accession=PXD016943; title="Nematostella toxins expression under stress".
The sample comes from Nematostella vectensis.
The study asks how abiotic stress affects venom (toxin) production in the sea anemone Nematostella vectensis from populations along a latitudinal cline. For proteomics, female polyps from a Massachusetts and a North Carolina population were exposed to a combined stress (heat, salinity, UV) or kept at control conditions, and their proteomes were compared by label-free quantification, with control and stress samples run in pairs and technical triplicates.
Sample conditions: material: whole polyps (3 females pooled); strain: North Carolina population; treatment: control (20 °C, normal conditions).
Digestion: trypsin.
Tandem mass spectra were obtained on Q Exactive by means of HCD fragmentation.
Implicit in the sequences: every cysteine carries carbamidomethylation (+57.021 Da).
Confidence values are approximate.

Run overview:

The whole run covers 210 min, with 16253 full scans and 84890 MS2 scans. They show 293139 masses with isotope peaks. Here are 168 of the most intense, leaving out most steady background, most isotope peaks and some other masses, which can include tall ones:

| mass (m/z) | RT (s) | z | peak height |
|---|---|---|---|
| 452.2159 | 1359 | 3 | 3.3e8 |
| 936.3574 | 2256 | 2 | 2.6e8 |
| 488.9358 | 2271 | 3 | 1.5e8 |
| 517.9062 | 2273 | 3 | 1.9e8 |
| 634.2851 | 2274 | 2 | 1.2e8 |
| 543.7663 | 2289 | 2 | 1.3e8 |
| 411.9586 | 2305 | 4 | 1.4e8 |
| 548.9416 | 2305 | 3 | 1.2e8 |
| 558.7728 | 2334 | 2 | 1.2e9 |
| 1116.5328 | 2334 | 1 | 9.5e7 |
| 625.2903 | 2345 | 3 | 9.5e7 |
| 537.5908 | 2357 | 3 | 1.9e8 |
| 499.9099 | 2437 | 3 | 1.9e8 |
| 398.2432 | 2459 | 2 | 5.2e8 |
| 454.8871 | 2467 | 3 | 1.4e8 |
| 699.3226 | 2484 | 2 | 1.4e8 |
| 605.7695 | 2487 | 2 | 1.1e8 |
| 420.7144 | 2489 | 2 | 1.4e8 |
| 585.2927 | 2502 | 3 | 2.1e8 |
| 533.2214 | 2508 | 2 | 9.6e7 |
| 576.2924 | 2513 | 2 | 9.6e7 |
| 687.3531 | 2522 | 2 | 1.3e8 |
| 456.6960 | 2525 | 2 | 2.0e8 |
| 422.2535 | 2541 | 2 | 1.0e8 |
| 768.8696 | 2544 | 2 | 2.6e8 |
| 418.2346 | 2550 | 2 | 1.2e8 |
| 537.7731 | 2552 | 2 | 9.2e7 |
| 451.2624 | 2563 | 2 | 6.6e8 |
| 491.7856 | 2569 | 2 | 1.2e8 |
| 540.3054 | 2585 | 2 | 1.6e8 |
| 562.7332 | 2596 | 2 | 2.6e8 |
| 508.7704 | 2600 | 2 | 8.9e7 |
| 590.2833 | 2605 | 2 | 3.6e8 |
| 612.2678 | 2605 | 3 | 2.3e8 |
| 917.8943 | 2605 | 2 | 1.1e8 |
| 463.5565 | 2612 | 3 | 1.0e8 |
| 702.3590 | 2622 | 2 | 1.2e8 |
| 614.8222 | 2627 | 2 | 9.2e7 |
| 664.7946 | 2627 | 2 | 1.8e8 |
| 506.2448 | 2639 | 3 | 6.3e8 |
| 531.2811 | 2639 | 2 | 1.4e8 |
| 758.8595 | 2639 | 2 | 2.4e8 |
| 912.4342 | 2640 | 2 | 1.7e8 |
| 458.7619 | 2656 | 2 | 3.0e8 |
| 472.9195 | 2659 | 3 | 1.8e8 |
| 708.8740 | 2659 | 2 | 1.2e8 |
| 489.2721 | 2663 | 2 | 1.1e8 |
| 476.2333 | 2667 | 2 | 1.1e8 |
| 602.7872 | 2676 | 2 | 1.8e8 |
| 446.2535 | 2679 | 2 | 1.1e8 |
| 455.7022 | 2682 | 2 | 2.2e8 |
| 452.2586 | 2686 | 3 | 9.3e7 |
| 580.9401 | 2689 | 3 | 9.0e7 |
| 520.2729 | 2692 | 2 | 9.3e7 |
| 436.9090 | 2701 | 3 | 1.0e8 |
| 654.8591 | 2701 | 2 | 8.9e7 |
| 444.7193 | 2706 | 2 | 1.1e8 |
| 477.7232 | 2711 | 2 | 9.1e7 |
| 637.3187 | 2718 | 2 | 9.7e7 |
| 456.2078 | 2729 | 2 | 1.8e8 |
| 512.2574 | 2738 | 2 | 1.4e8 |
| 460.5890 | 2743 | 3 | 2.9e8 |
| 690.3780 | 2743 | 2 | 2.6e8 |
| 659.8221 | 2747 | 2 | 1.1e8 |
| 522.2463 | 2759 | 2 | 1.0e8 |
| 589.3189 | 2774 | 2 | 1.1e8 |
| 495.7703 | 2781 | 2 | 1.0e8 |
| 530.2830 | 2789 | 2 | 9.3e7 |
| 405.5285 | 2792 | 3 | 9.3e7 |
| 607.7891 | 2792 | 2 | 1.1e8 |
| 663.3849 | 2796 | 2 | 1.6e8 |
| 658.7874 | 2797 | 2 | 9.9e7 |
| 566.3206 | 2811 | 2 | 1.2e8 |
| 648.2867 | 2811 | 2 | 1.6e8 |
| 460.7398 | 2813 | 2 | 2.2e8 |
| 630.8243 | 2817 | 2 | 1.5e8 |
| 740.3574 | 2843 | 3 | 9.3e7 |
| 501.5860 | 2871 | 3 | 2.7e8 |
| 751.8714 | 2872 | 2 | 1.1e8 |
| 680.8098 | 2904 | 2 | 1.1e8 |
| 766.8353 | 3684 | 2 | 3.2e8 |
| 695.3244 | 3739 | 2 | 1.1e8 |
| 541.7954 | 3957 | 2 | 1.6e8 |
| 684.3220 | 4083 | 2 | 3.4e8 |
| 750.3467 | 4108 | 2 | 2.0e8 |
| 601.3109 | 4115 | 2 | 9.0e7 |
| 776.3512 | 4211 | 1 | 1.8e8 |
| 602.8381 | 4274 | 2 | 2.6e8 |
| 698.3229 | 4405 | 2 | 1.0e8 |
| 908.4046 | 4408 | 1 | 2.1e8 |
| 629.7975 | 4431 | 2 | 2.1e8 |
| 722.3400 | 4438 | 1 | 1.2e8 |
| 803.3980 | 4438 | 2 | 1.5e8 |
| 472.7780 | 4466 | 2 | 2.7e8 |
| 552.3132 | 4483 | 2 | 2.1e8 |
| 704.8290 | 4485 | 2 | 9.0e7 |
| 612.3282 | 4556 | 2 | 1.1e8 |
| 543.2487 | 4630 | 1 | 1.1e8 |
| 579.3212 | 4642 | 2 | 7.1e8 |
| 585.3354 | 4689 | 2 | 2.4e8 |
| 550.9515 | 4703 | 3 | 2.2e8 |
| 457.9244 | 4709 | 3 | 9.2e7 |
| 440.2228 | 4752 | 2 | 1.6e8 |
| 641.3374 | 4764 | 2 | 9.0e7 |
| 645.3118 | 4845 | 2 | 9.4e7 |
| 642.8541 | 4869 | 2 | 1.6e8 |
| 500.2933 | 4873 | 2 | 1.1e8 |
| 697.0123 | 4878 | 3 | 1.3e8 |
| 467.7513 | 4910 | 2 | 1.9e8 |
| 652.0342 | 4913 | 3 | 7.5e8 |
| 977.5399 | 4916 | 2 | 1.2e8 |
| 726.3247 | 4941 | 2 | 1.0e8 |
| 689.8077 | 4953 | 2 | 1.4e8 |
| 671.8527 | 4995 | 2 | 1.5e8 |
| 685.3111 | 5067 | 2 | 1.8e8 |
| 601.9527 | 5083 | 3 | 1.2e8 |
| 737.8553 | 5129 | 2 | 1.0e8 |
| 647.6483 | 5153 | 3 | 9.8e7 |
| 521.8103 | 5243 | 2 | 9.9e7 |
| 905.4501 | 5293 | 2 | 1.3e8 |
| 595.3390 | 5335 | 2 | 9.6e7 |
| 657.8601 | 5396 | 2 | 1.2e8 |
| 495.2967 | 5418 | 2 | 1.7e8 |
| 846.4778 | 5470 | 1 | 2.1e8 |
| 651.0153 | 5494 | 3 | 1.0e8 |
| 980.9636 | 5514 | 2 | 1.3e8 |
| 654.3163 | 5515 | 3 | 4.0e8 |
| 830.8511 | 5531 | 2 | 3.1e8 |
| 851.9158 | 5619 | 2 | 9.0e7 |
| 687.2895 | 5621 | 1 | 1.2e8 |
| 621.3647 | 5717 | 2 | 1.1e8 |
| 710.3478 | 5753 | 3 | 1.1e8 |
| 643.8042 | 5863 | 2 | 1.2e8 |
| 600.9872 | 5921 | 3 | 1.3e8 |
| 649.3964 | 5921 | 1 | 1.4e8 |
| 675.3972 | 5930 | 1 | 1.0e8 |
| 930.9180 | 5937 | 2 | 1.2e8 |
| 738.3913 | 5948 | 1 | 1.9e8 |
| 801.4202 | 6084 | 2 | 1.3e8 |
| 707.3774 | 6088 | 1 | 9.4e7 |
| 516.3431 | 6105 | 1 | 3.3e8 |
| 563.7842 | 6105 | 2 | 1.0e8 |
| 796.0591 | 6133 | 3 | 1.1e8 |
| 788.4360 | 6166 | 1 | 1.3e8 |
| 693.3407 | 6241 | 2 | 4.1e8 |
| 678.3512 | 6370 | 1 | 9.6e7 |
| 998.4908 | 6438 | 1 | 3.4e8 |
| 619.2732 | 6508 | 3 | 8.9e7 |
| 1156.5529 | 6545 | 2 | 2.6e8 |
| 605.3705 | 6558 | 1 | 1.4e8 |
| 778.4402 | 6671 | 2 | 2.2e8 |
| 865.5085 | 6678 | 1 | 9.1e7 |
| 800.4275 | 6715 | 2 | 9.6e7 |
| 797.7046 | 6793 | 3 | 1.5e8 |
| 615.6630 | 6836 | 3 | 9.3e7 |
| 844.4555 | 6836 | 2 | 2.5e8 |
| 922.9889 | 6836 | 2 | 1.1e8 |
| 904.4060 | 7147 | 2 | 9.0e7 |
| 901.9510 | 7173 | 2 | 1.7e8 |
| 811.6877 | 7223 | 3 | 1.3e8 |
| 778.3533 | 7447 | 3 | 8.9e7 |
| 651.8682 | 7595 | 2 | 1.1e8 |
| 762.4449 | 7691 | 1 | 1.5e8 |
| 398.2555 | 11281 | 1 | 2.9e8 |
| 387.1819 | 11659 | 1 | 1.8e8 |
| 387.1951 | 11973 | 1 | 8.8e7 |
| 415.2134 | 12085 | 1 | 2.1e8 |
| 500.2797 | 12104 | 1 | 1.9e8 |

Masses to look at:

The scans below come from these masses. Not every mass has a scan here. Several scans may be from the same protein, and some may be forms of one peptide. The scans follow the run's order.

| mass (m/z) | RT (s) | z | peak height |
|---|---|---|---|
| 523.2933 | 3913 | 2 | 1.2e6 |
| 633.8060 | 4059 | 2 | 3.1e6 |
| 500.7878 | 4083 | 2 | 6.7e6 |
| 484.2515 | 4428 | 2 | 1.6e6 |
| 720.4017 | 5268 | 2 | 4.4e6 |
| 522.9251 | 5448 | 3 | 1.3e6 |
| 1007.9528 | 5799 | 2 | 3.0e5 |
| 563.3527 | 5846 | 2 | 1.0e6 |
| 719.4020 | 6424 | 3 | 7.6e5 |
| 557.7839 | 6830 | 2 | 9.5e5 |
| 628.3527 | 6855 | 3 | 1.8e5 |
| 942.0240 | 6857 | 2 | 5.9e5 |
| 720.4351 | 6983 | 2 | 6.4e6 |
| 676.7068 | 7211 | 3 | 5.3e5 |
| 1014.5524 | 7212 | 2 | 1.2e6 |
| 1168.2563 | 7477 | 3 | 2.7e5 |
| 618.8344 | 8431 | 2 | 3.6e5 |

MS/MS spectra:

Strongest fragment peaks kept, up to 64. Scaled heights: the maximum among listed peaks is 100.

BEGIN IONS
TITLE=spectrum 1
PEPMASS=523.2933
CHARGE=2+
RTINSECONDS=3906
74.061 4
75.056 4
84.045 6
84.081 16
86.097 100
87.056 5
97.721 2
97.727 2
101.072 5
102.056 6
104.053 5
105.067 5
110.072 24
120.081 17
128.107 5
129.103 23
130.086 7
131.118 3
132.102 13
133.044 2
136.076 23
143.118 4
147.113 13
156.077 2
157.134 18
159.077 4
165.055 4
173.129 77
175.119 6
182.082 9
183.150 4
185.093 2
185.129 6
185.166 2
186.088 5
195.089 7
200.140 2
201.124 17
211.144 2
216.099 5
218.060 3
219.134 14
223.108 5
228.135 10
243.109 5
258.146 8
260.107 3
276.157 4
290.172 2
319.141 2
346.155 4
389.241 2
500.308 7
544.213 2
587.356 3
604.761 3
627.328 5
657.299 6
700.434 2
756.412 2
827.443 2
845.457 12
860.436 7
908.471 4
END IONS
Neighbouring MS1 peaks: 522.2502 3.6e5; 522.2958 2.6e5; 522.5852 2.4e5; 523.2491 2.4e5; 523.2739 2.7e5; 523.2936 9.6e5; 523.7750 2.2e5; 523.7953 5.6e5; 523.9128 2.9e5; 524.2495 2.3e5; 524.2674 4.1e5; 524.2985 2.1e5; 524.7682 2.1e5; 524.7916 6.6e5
Fragment ions: 86.097 (immonium L/I), 173.129 (a2+), 157.134 (IA-CO internal), 201.124 (b2+), 84.081 (immonium K-NH3), 219.134 (y2+), 132.102 (y1+), 845.457 (y8+), 258.146 (b3+), 500.308 (y5+), 185.129 (IA internal), 159.077 (AS internal), 183.150 (PI-CO internal), 346.155 (GCK internal), 218.060 (GC internal), 827.443 (b8+), 133.044 (immonium C(cam)), 756.412 (b7+), 290.172 (y3+), 211.144 (PI internal)
Best candidate: SIGCKPIASL [very high]
Source protein: T-complex protein 1 subunit delta (NEMVEDRAFT_v1g176357, A7T288)

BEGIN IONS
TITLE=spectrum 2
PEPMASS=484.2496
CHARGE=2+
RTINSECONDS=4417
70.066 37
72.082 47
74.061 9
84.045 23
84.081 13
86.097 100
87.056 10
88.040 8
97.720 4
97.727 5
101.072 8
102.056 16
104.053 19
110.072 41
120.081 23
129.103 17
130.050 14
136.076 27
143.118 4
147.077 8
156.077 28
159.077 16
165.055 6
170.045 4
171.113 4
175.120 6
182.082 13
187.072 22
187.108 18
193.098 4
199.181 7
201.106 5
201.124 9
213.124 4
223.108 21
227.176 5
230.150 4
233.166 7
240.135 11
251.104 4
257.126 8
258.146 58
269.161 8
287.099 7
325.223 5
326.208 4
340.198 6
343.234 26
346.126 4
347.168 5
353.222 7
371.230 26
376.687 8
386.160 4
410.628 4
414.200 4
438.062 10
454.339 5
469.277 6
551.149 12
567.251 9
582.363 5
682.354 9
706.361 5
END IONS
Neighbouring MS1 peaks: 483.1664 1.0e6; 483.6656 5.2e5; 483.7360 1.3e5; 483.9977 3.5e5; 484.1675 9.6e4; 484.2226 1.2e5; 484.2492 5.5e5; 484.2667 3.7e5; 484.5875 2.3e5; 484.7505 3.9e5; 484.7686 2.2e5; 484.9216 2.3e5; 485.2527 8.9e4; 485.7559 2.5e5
Fragment ions: 86.097 (immonium L/I), 258.146 (a3+), 72.082 (immonium V), 110.072 (immonium H), 156.077 (y1+), 187.072 (b2+), 159.077 (a2+), 87.056 (immonium N), 682.354 (y6+), 88.040 (a1+), 269.161 (y2+), 340.198 (y3+), 414.200 (NDLA internal)
Best candidate: DAVNDLALH [low]
Source protein: T-complex protein 1 subunit delta (NEMVEDRAFT_v1g176357, A7T288), if the peptide is right

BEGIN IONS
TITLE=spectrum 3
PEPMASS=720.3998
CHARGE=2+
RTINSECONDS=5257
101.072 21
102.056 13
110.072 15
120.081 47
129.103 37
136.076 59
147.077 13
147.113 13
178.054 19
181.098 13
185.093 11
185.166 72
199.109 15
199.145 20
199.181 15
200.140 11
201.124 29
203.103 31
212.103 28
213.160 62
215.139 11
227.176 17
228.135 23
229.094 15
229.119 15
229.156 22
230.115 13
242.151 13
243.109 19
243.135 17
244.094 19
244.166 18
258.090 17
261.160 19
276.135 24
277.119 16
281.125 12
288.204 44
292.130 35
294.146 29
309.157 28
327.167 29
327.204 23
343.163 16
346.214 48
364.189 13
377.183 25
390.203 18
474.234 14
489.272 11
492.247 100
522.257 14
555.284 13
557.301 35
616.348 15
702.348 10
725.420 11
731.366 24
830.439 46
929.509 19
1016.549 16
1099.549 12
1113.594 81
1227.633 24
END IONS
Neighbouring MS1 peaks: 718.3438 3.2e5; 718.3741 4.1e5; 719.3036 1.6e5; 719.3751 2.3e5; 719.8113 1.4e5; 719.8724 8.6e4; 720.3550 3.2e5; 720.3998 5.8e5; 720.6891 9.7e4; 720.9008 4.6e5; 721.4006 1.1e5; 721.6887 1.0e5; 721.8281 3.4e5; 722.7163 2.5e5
Fragment ions: 1113.594 (y10+), 185.166 (a2+), 213.160 (b2+), 830.439 (y7+), 288.204 (y2+), 557.301 (y10++), 731.366 (y6+), 1227.633 (y11+), 327.204 (b3+), 929.509 (y8+), 1016.549 (y9+), 616.348 (y5+)
Best candidate: VINPSVVDNVDLR [very high]
Source protein: T-complex protein 1 subunit delta (NEMVEDRAFT_v1g176357, A7T288)

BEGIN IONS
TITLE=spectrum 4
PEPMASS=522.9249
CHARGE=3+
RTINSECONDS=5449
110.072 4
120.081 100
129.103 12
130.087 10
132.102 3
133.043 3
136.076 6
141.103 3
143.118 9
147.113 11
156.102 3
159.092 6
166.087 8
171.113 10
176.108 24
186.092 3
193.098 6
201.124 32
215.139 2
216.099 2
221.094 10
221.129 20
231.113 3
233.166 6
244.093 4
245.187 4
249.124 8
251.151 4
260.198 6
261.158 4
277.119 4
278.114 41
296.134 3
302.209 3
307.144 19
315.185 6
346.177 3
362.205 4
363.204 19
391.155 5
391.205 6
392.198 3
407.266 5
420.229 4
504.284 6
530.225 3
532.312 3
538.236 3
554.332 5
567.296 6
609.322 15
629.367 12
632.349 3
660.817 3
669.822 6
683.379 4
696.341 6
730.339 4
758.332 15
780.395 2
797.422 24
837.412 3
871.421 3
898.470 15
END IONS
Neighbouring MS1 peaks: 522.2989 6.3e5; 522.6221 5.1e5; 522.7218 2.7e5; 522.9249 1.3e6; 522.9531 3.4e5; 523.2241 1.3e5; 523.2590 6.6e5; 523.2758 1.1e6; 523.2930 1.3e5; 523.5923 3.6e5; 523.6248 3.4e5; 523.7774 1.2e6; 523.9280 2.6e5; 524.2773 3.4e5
Fragment ions: 120.081 (immonium F), 201.124 (a2+), 307.144 (y2+), 758.332 (b6+), 129.103 (y1-H2O+), 147.113 (y1+), 130.087 (y1-NH3+), 249.124 (b4-NH3++), 567.296 (y4+), 696.341 (y5+), 669.822 (y10++), 420.229 (y3+), 730.339 (a6+), 133.043 (immonium C(cam)), 660.817 (y10-H2O++), 871.421 (b7+), 530.225 (ERDE internal)
Best candidate: DIERDEIEFICK [very high]
Source protein: T-complex protein 1 subunit delta (NEMVEDRAFT_v1g176357, A7T288)
Probable co-eluting peptide: FTNEFFIK/2 at m/z 523.28, with 260.198 (y2+), 407.266 (y3+), 554.332 (y4+), 683.379 (y5+), 797.422 (y6+), 898.470 (y7+)

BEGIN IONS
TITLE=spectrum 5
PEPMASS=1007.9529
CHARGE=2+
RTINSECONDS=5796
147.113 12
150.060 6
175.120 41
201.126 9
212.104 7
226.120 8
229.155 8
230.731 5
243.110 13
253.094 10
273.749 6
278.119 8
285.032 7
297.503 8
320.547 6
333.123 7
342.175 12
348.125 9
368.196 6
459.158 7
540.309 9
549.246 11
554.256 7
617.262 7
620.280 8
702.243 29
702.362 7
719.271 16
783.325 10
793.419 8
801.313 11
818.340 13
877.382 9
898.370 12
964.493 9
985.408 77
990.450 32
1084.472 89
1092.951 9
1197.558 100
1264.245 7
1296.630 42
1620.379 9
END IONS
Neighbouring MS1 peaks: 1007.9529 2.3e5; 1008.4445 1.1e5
Fragment ions: 1197.558 (y10+), 1084.472 (y9+), 985.408 (y8+), 1296.630 (y11+), 175.120 (y1+), 702.243 (b6-NH3+), 719.271 (b6+), 818.340 (b7+), 243.110 (NQ internal), 898.370 (y7+), 549.246 (y4+), 801.313 (b7-NH3+), 348.125 (b3+), 620.280 (y5+), 459.158 (b4-H2O+)
Best candidate: TDMENQVIVSDYAQMDR [very high]
Source protein: T-complex protein 1 subunit delta (NEMVEDRAFT_v1g176357, A7T288)

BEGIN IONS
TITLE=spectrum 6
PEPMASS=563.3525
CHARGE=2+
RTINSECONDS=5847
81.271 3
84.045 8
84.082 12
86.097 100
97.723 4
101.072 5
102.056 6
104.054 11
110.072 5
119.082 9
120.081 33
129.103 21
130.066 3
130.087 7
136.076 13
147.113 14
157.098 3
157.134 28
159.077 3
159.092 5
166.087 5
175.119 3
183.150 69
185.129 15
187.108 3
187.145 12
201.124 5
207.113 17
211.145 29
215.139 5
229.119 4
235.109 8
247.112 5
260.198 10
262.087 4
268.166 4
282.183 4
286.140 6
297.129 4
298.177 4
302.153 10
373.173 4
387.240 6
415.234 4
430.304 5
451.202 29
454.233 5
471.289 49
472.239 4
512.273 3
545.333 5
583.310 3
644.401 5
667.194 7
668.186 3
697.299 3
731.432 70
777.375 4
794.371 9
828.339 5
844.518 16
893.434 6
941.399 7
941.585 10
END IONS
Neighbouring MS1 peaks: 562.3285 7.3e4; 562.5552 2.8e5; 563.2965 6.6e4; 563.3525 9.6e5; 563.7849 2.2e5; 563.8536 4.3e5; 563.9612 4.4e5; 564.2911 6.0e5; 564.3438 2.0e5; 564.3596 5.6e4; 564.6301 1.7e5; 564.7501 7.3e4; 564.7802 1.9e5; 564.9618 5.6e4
Fragment ions: 86.097 (immonium L/I), 731.432 (y7+), 183.150 (PI-CO internal), 471.289 (y9++), 211.145 (PI internal), 157.134 (a2+), 129.103 (y1-H2O+), 844.518 (y8+), 185.129 (b2+), 147.113 (y1+), 84.082 (immonium K-NH3), 260.198 (y2+), 130.087 (y1-NH3+), 286.140 (VDA internal), 201.124 (IS internal), 430.304 (y4+), 545.333 (y5+), 644.401 (y6+), 298.177 (PIS internal), 282.183 (b3+), 373.173 (SVDA internal), 583.310 (PISVDA internal), 187.108 (SV internal), 512.273 (PISVD internal)
Best candidate: LAPISVDAVLK [very high]
Source protein: T-complex protein 1 subunit delta (NEMVEDRAFT_v1g176357, A7T288)

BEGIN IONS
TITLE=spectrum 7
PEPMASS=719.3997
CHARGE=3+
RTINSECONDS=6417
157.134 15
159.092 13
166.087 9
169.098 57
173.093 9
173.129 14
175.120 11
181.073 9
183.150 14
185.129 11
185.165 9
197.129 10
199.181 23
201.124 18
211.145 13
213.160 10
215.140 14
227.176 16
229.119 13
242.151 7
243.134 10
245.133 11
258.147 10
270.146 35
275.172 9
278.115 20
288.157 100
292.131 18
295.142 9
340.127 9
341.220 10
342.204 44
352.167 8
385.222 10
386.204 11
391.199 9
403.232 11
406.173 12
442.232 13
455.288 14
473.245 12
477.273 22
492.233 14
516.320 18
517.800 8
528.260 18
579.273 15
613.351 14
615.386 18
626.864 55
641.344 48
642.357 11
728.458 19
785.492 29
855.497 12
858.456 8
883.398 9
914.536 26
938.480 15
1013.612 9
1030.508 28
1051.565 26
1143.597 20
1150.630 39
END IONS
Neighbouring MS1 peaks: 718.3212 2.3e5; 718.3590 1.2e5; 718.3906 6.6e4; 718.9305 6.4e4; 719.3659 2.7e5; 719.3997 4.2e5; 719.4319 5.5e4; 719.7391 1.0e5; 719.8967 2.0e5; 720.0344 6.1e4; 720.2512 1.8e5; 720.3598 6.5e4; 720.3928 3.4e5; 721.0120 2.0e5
Fragment ions: 785.492 (y7+), 1030.508 (b10+), 914.536 (y8+), 1143.597 (b11+), 615.386 (y5+), 516.320 (y4+), 442.232 (b9-H2O++), 386.204 (y3-NH3+), 403.232 (y3+), 385.222 (y3-H2O+), 258.147 (y2-NH3+), 1013.612 (y9+), 275.172 (y2+)
Best candidate: KLGGTVEDTELVEGLVLQQK [high]
Source protein: T-complex protein 1 subunit delta (NEMVEDRAFT_v1g176357, A7T288)

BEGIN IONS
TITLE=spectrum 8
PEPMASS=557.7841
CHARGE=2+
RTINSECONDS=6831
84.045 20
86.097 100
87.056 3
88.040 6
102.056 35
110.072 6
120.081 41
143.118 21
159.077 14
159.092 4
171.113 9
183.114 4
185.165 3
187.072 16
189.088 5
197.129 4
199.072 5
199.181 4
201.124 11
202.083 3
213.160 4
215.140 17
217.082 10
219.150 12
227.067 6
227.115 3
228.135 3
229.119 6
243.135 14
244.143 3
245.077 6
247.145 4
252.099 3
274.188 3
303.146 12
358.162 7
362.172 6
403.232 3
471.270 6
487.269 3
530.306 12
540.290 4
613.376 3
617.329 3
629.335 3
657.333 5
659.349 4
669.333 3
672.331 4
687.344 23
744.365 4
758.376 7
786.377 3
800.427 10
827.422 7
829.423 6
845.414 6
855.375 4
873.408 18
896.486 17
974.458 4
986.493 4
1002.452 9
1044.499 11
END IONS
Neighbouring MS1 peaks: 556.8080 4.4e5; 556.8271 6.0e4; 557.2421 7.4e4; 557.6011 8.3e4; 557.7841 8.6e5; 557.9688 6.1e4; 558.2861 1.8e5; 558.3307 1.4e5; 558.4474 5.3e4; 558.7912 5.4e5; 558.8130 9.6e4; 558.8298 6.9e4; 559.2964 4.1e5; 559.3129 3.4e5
Fragment ions: 86.097 (immonium L/I), 120.081 (immonium F), 187.072 (b2+), 159.077 (a2+), 303.146 (y2+), 110.072 (immonium H), 829.423 (y7+), 88.040 (a1+), 487.269 (y4+), 87.056 (immonium N)
Best candidate: DAVNDLALHF [low]
Source protein: T-complex protein 1 subunit delta (NEMVEDRAFT_v1g176357, A7T288), if the peptide is right

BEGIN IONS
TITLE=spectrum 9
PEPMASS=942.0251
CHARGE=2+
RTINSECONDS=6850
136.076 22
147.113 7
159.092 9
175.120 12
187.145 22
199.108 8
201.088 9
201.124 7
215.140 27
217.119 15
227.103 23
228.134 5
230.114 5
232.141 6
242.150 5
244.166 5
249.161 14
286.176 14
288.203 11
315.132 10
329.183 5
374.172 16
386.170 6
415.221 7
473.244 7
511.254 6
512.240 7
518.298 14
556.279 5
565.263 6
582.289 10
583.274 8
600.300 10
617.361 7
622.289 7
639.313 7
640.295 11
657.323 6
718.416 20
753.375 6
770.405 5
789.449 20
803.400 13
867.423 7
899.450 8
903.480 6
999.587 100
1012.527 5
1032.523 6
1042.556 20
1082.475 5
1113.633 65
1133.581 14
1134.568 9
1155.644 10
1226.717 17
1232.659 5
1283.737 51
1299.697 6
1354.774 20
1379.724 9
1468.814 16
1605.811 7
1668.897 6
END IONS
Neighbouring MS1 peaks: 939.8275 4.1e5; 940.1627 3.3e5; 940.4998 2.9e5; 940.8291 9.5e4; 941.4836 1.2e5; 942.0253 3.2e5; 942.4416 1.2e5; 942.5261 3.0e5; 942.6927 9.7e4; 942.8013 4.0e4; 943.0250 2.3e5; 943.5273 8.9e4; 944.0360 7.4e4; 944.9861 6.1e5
Fragment ions: 999.587 (y9+), 1113.633 (y10+), 1283.737 (y12+), 215.140 (b2+), 187.145 (a2+), 718.416 (y6+), 789.449 (y7+), 1354.774 (y13+), 1226.717 (y11+), 1468.814 (y14+), 518.298 (y4+), 286.176 (b3+), 175.120 (y1+), 288.203 (y2+), 640.295 (b7-NH3+), 582.289 (b6-H2O+), 600.300 (b6+), 315.132 (AEN internal), 201.088 (AE internal), 583.274 (b6-NH3+), 617.361 (y5+), 867.423 (b9-NH3+), 201.124 (TV internal), 415.221 (b4+), 639.313 (b7-H2O+), 512.240 (b5-NH3+), 511.254 (b5-H2O+), 1668.897 (y16+), 386.170 (AENA internal), 657.323 (b7+), 753.375 (b8-NH3+), 770.405 (b8+), 242.150 (AGL internal), 228.134 (LN internal)
Best candidate: TLAENAGLNPIATVTELR [very high]
Source protein: T-complex protein 1 subunit delta (NEMVEDRAFT_v1g176357, A7T288)

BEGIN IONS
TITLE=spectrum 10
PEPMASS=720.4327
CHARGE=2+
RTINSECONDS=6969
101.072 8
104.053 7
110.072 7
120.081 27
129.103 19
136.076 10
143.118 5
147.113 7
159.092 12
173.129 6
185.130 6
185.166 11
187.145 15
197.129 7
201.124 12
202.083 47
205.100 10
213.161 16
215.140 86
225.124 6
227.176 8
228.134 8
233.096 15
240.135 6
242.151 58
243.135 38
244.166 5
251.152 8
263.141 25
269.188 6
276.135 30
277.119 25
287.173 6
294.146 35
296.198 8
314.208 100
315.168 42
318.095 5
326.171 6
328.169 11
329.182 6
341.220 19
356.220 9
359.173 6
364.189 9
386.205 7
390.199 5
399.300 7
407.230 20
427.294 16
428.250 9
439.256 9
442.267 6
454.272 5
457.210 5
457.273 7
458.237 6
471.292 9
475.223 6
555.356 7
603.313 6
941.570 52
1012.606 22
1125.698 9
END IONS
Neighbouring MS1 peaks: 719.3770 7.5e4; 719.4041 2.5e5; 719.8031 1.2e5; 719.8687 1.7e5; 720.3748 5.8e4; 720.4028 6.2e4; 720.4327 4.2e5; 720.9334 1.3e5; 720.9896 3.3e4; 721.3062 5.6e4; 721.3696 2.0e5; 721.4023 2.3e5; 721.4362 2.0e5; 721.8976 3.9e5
Fragment ions: 941.570 (y9+), 202.083 (b2+), 315.168 (b3+), 1012.606 (y10+), 129.103 (y1-H2O+), 471.292 (y9++), 428.250 (b4+), 1125.698 (y11+), 147.113 (y1+), 287.173 (a3+)
Best candidate: SNLLAPISVDAVLK [moderate]
Source protein: T-complex protein 1 subunit delta (NEMVEDRAFT_v1g176357, A7T288), if the peptide is right

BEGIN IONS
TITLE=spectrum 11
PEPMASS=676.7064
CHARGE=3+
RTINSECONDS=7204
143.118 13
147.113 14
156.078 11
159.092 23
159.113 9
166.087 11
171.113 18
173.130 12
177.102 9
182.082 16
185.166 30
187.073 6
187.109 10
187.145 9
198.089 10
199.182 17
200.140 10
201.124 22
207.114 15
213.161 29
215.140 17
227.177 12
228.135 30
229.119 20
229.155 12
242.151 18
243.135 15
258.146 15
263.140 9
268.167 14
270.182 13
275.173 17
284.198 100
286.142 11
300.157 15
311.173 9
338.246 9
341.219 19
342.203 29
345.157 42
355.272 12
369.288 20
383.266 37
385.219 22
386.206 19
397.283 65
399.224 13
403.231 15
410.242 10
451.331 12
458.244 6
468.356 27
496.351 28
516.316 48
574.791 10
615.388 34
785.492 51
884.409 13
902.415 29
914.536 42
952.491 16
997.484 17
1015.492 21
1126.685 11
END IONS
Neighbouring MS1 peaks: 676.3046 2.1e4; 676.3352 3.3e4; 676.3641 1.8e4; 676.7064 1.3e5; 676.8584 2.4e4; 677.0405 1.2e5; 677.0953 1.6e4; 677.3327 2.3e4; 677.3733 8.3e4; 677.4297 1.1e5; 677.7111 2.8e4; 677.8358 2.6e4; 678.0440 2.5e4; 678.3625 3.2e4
Against scan 7, this peptide measures about 128.08 Da lighter. Shared peaks include that scan's y2+, y3+, y4+, y5+, y7+ and y8+. Shifted by that mass: scan 7's b10+ to 902.415 (b9+ here).
Fragment ions: 785.492 (y7+), 516.316 (y4+), 914.536 (y8+), 383.266 (GLVL internal), 615.388 (y5+), 228.135 (b3+), 902.415 (b9+), 342.203 (ELV internal), 385.219 (y3-H2O+), 1015.492 (b10+), 341.219 (VLQ internal), 386.206 (y3-NH3+), 171.113 (b2+), 275.173 (y2+), 997.484 (b10-H2O+), 258.146 (y2-NH3+), 403.231 (y3+), 300.157 (EGL internal), 147.113 (y1+), 399.224 (LVEG internal), 884.409 (b9-H2O+), 270.182 (GLV internal), 143.118 (a2+), 1126.685 (y10+), 286.142 (VEG internal), 410.242 (b5-H2O+), 200.140 (a3+), 311.173 (b4-H2O+)
Best candidate: LGGTVEDTELVEGLVLQQK [very high]
Source protein: T-complex protein 1 subunit delta (NEMVEDRAFT_v1g176357, A7T288)

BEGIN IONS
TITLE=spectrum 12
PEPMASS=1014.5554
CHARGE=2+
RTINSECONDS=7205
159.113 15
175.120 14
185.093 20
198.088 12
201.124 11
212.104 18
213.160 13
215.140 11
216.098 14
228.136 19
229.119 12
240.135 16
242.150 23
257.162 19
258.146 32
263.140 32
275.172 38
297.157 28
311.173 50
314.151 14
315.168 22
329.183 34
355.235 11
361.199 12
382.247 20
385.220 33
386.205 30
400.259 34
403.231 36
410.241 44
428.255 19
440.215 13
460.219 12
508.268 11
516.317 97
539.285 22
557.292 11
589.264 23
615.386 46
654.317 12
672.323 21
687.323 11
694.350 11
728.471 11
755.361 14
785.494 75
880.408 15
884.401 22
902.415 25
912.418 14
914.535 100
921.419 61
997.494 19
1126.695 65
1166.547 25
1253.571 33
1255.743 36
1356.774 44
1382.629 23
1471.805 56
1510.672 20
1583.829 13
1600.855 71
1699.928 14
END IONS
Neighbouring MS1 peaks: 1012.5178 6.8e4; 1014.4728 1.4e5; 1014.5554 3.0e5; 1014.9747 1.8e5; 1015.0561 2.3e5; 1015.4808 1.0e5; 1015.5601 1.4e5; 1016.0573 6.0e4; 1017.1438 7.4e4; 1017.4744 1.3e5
Same neutral mass as scan 11, at another charge and at about the same time. Shared peaks include that scan's b9+, y2+, y3+, y4+, y5+, y7+, y8+ and y10+.
Fragment ions: 914.535 (y8+), 516.317 (y4+), 785.494 (y7+), 1600.855 (y14+), 1126.695 (y10+), 1471.805 (y13+), 311.173 (b4-H2O+), 615.386 (y5+), 1356.774 (y12+), 410.241 (b5-H2O+), 275.172 (y2+), 1255.743 (y11+), 403.231 (y3+), 329.183 (b4+), 400.259 (a5+), 385.220 (y3-H2O+), 258.146 (y2-NH3+), 386.205 (y3-NH3+), 902.415 (b9+), 242.150 (LQ internal), 315.168 (GGTV internal), 884.401 (b9-H2O+), 539.285 (b6-H2O+), 672.323 (b7+), 257.162 (y2-H2O+), 228.136 (b3+), 428.255 (b5+), 997.494 (b10-H2O+), 755.361 (b8-H2O+), 216.098 (GGT internal), 1699.928 (y15+), 1583.829 (y14-NH3+), 213.160 (LV internal), 198.088 (GGT-H2O internal), 229.119 (VE internal), 654.317 (b7-H2O+), 557.292 (b6+), 728.471 (y6+), 201.124 (TV internal)
Best candidate: LGGTVEDTELVEGLVLQQK [very high]
Source protein: T-complex protein 1 subunit delta (NEMVEDRAFT_v1g176357, A7T288)

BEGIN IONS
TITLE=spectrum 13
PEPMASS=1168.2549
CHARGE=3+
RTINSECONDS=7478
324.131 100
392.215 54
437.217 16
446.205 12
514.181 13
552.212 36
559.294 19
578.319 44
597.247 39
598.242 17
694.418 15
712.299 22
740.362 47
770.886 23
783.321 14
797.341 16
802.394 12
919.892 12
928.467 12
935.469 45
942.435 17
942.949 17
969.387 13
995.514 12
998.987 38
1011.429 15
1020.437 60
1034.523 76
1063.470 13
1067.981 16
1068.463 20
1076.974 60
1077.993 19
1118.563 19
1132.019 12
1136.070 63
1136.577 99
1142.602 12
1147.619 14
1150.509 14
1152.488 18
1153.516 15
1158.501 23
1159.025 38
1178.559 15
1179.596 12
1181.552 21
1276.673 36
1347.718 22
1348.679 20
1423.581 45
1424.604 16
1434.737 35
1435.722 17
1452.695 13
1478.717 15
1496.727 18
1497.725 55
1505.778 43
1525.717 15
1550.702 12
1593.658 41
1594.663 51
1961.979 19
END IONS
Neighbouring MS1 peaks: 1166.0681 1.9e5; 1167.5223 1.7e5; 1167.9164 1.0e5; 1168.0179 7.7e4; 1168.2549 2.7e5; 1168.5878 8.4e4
Fragment ions: 1034.523 (y10+), 1497.725 (b28-NH3++), 392.215 (y4+), 935.469 (y9+), 578.319 (y6+), 1505.778 (y15+), 998.987 (b18++), 1276.673 (y12+), 1434.737 (y14+), 770.886 (b14++), 1347.718 (y13+), 1348.679 (b25++), 1961.979 (y19+), 942.435 (b17++), 1478.717 (y28++), 1147.619 (y11+), 1142.602 (b11+)
Best candidate: SIGCKPIASLDHFNPDMLASAELVEEVSVGTSK with an M+1 precursor [high]
Source protein: T-complex protein 1 subunit delta (NEMVEDRAFT_v1g176357, A7T288)

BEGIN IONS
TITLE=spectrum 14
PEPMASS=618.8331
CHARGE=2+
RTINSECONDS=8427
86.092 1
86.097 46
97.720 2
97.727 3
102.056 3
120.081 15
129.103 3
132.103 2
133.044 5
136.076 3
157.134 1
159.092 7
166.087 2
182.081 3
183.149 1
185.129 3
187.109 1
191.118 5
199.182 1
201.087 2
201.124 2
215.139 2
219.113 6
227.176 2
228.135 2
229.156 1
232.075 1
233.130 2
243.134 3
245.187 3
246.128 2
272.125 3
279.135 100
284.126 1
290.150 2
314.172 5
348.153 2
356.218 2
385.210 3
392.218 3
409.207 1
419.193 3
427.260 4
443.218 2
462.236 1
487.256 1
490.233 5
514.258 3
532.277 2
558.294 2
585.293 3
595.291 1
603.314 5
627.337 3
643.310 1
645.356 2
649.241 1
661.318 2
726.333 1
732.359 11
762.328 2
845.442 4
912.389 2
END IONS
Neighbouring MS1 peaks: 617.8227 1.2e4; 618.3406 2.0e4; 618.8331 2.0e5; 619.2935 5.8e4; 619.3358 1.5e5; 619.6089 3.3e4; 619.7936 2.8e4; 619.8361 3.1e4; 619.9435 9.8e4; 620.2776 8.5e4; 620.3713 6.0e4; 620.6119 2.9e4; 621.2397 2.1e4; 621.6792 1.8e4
Fragment ions: 279.135 (y2+), 86.097 (immonium L/I), 120.081 (immonium F), 732.359 (b7+), 219.113 (b2+), 490.233 (b5+), 603.314 (b6+), 191.118 (a2+), 314.172 (EAL internal), 845.442 (b8+), 136.076 (immonium Y), 419.193 (b4+), 272.125 (AEA internal), 182.081 (y1+), 385.210 (AEAL internal), 185.129 (AL internal), 243.134 (LE internal), 392.218 (y3+), 102.056 (immonium E), 290.150 (b3+), 201.087 (AE internal), 227.176 (II internal), 356.218 (LEI internal), 443.218 (EALE internal), 215.139 (LE-CO internal), 348.153 (FAE internal), 199.182 (II-CO internal), 157.134 (AL-CO internal), 462.236 (a5+)
Best candidate: AFAEALEIIPY [very high]
Source protein: T-complex protein 1 subunit delta (NEMVEDRAFT_v1g176357, A7T288)

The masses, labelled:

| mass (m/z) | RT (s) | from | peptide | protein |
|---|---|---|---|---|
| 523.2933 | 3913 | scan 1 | SIGCKPIASL | T-complex protein 1 subunit delta (A7T288) |
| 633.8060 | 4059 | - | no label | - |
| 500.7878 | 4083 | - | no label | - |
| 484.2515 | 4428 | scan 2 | DAVNDLALH (uncertain) | T-complex protein 1 subunit delta (A7T288), if the peptide is right |
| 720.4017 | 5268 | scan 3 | VINPSVVDNVDLR | T-complex protein 1 subunit delta (A7T288) |
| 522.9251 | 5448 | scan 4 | DIERDEIEFICK | T-complex protein 1 subunit delta (A7T288) |
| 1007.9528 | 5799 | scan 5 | TDMENQVIVSDYAQMDR | T-complex protein 1 subunit delta (A7T288) |
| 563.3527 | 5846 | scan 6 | LAPISVDAVLK | T-complex protein 1 subunit delta (A7T288) |
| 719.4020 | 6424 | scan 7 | KLGGTVEDTELVEGLVLQQK | T-complex protein 1 subunit delta (A7T288) |
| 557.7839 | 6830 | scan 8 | DAVNDLALHF (only a guess) | T-complex protein 1 subunit delta (A7T288), if the peptide is right |
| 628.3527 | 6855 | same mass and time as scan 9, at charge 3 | TLAENAGLNPIATVTELR | T-complex protein 1 subunit delta (A7T288) |
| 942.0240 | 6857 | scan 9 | TLAENAGLNPIATVTELR | T-complex protein 1 subunit delta (A7T288) |
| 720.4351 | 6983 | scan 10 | SNLLAPISVDAVLK (uncertain) | T-complex protein 1 subunit delta (A7T288), if the peptide is right |
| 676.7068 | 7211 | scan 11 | LGGTVEDTELVEGLVLQQK | T-complex protein 1 subunit delta (A7T288) |
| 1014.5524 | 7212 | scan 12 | LGGTVEDTELVEGLVLQQK | T-complex protein 1 subunit delta (A7T288) |
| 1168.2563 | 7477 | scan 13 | SIGCKPIASLDHFNPDMLASAELVEEVSVGTSK with an M+1 precursor | T-complex protein 1 subunit delta (A7T288) |
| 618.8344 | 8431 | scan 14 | AFAEALEIIPY | T-complex protein 1 subunit delta (A7T288) |

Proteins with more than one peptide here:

- Scans 1, 3, 4, 5, 6, 7, 9, 11, 12, 13 and 14: 10 peptides of T-complex protein 1 subunit delta (NEMVEDRAFT_v1g176357, A7T288). These scans cover residues 129-152, 159-178, 206-222, 275-319 and 400-428 of its 486 residues. Scans 2, 8 and 10 may belong here too.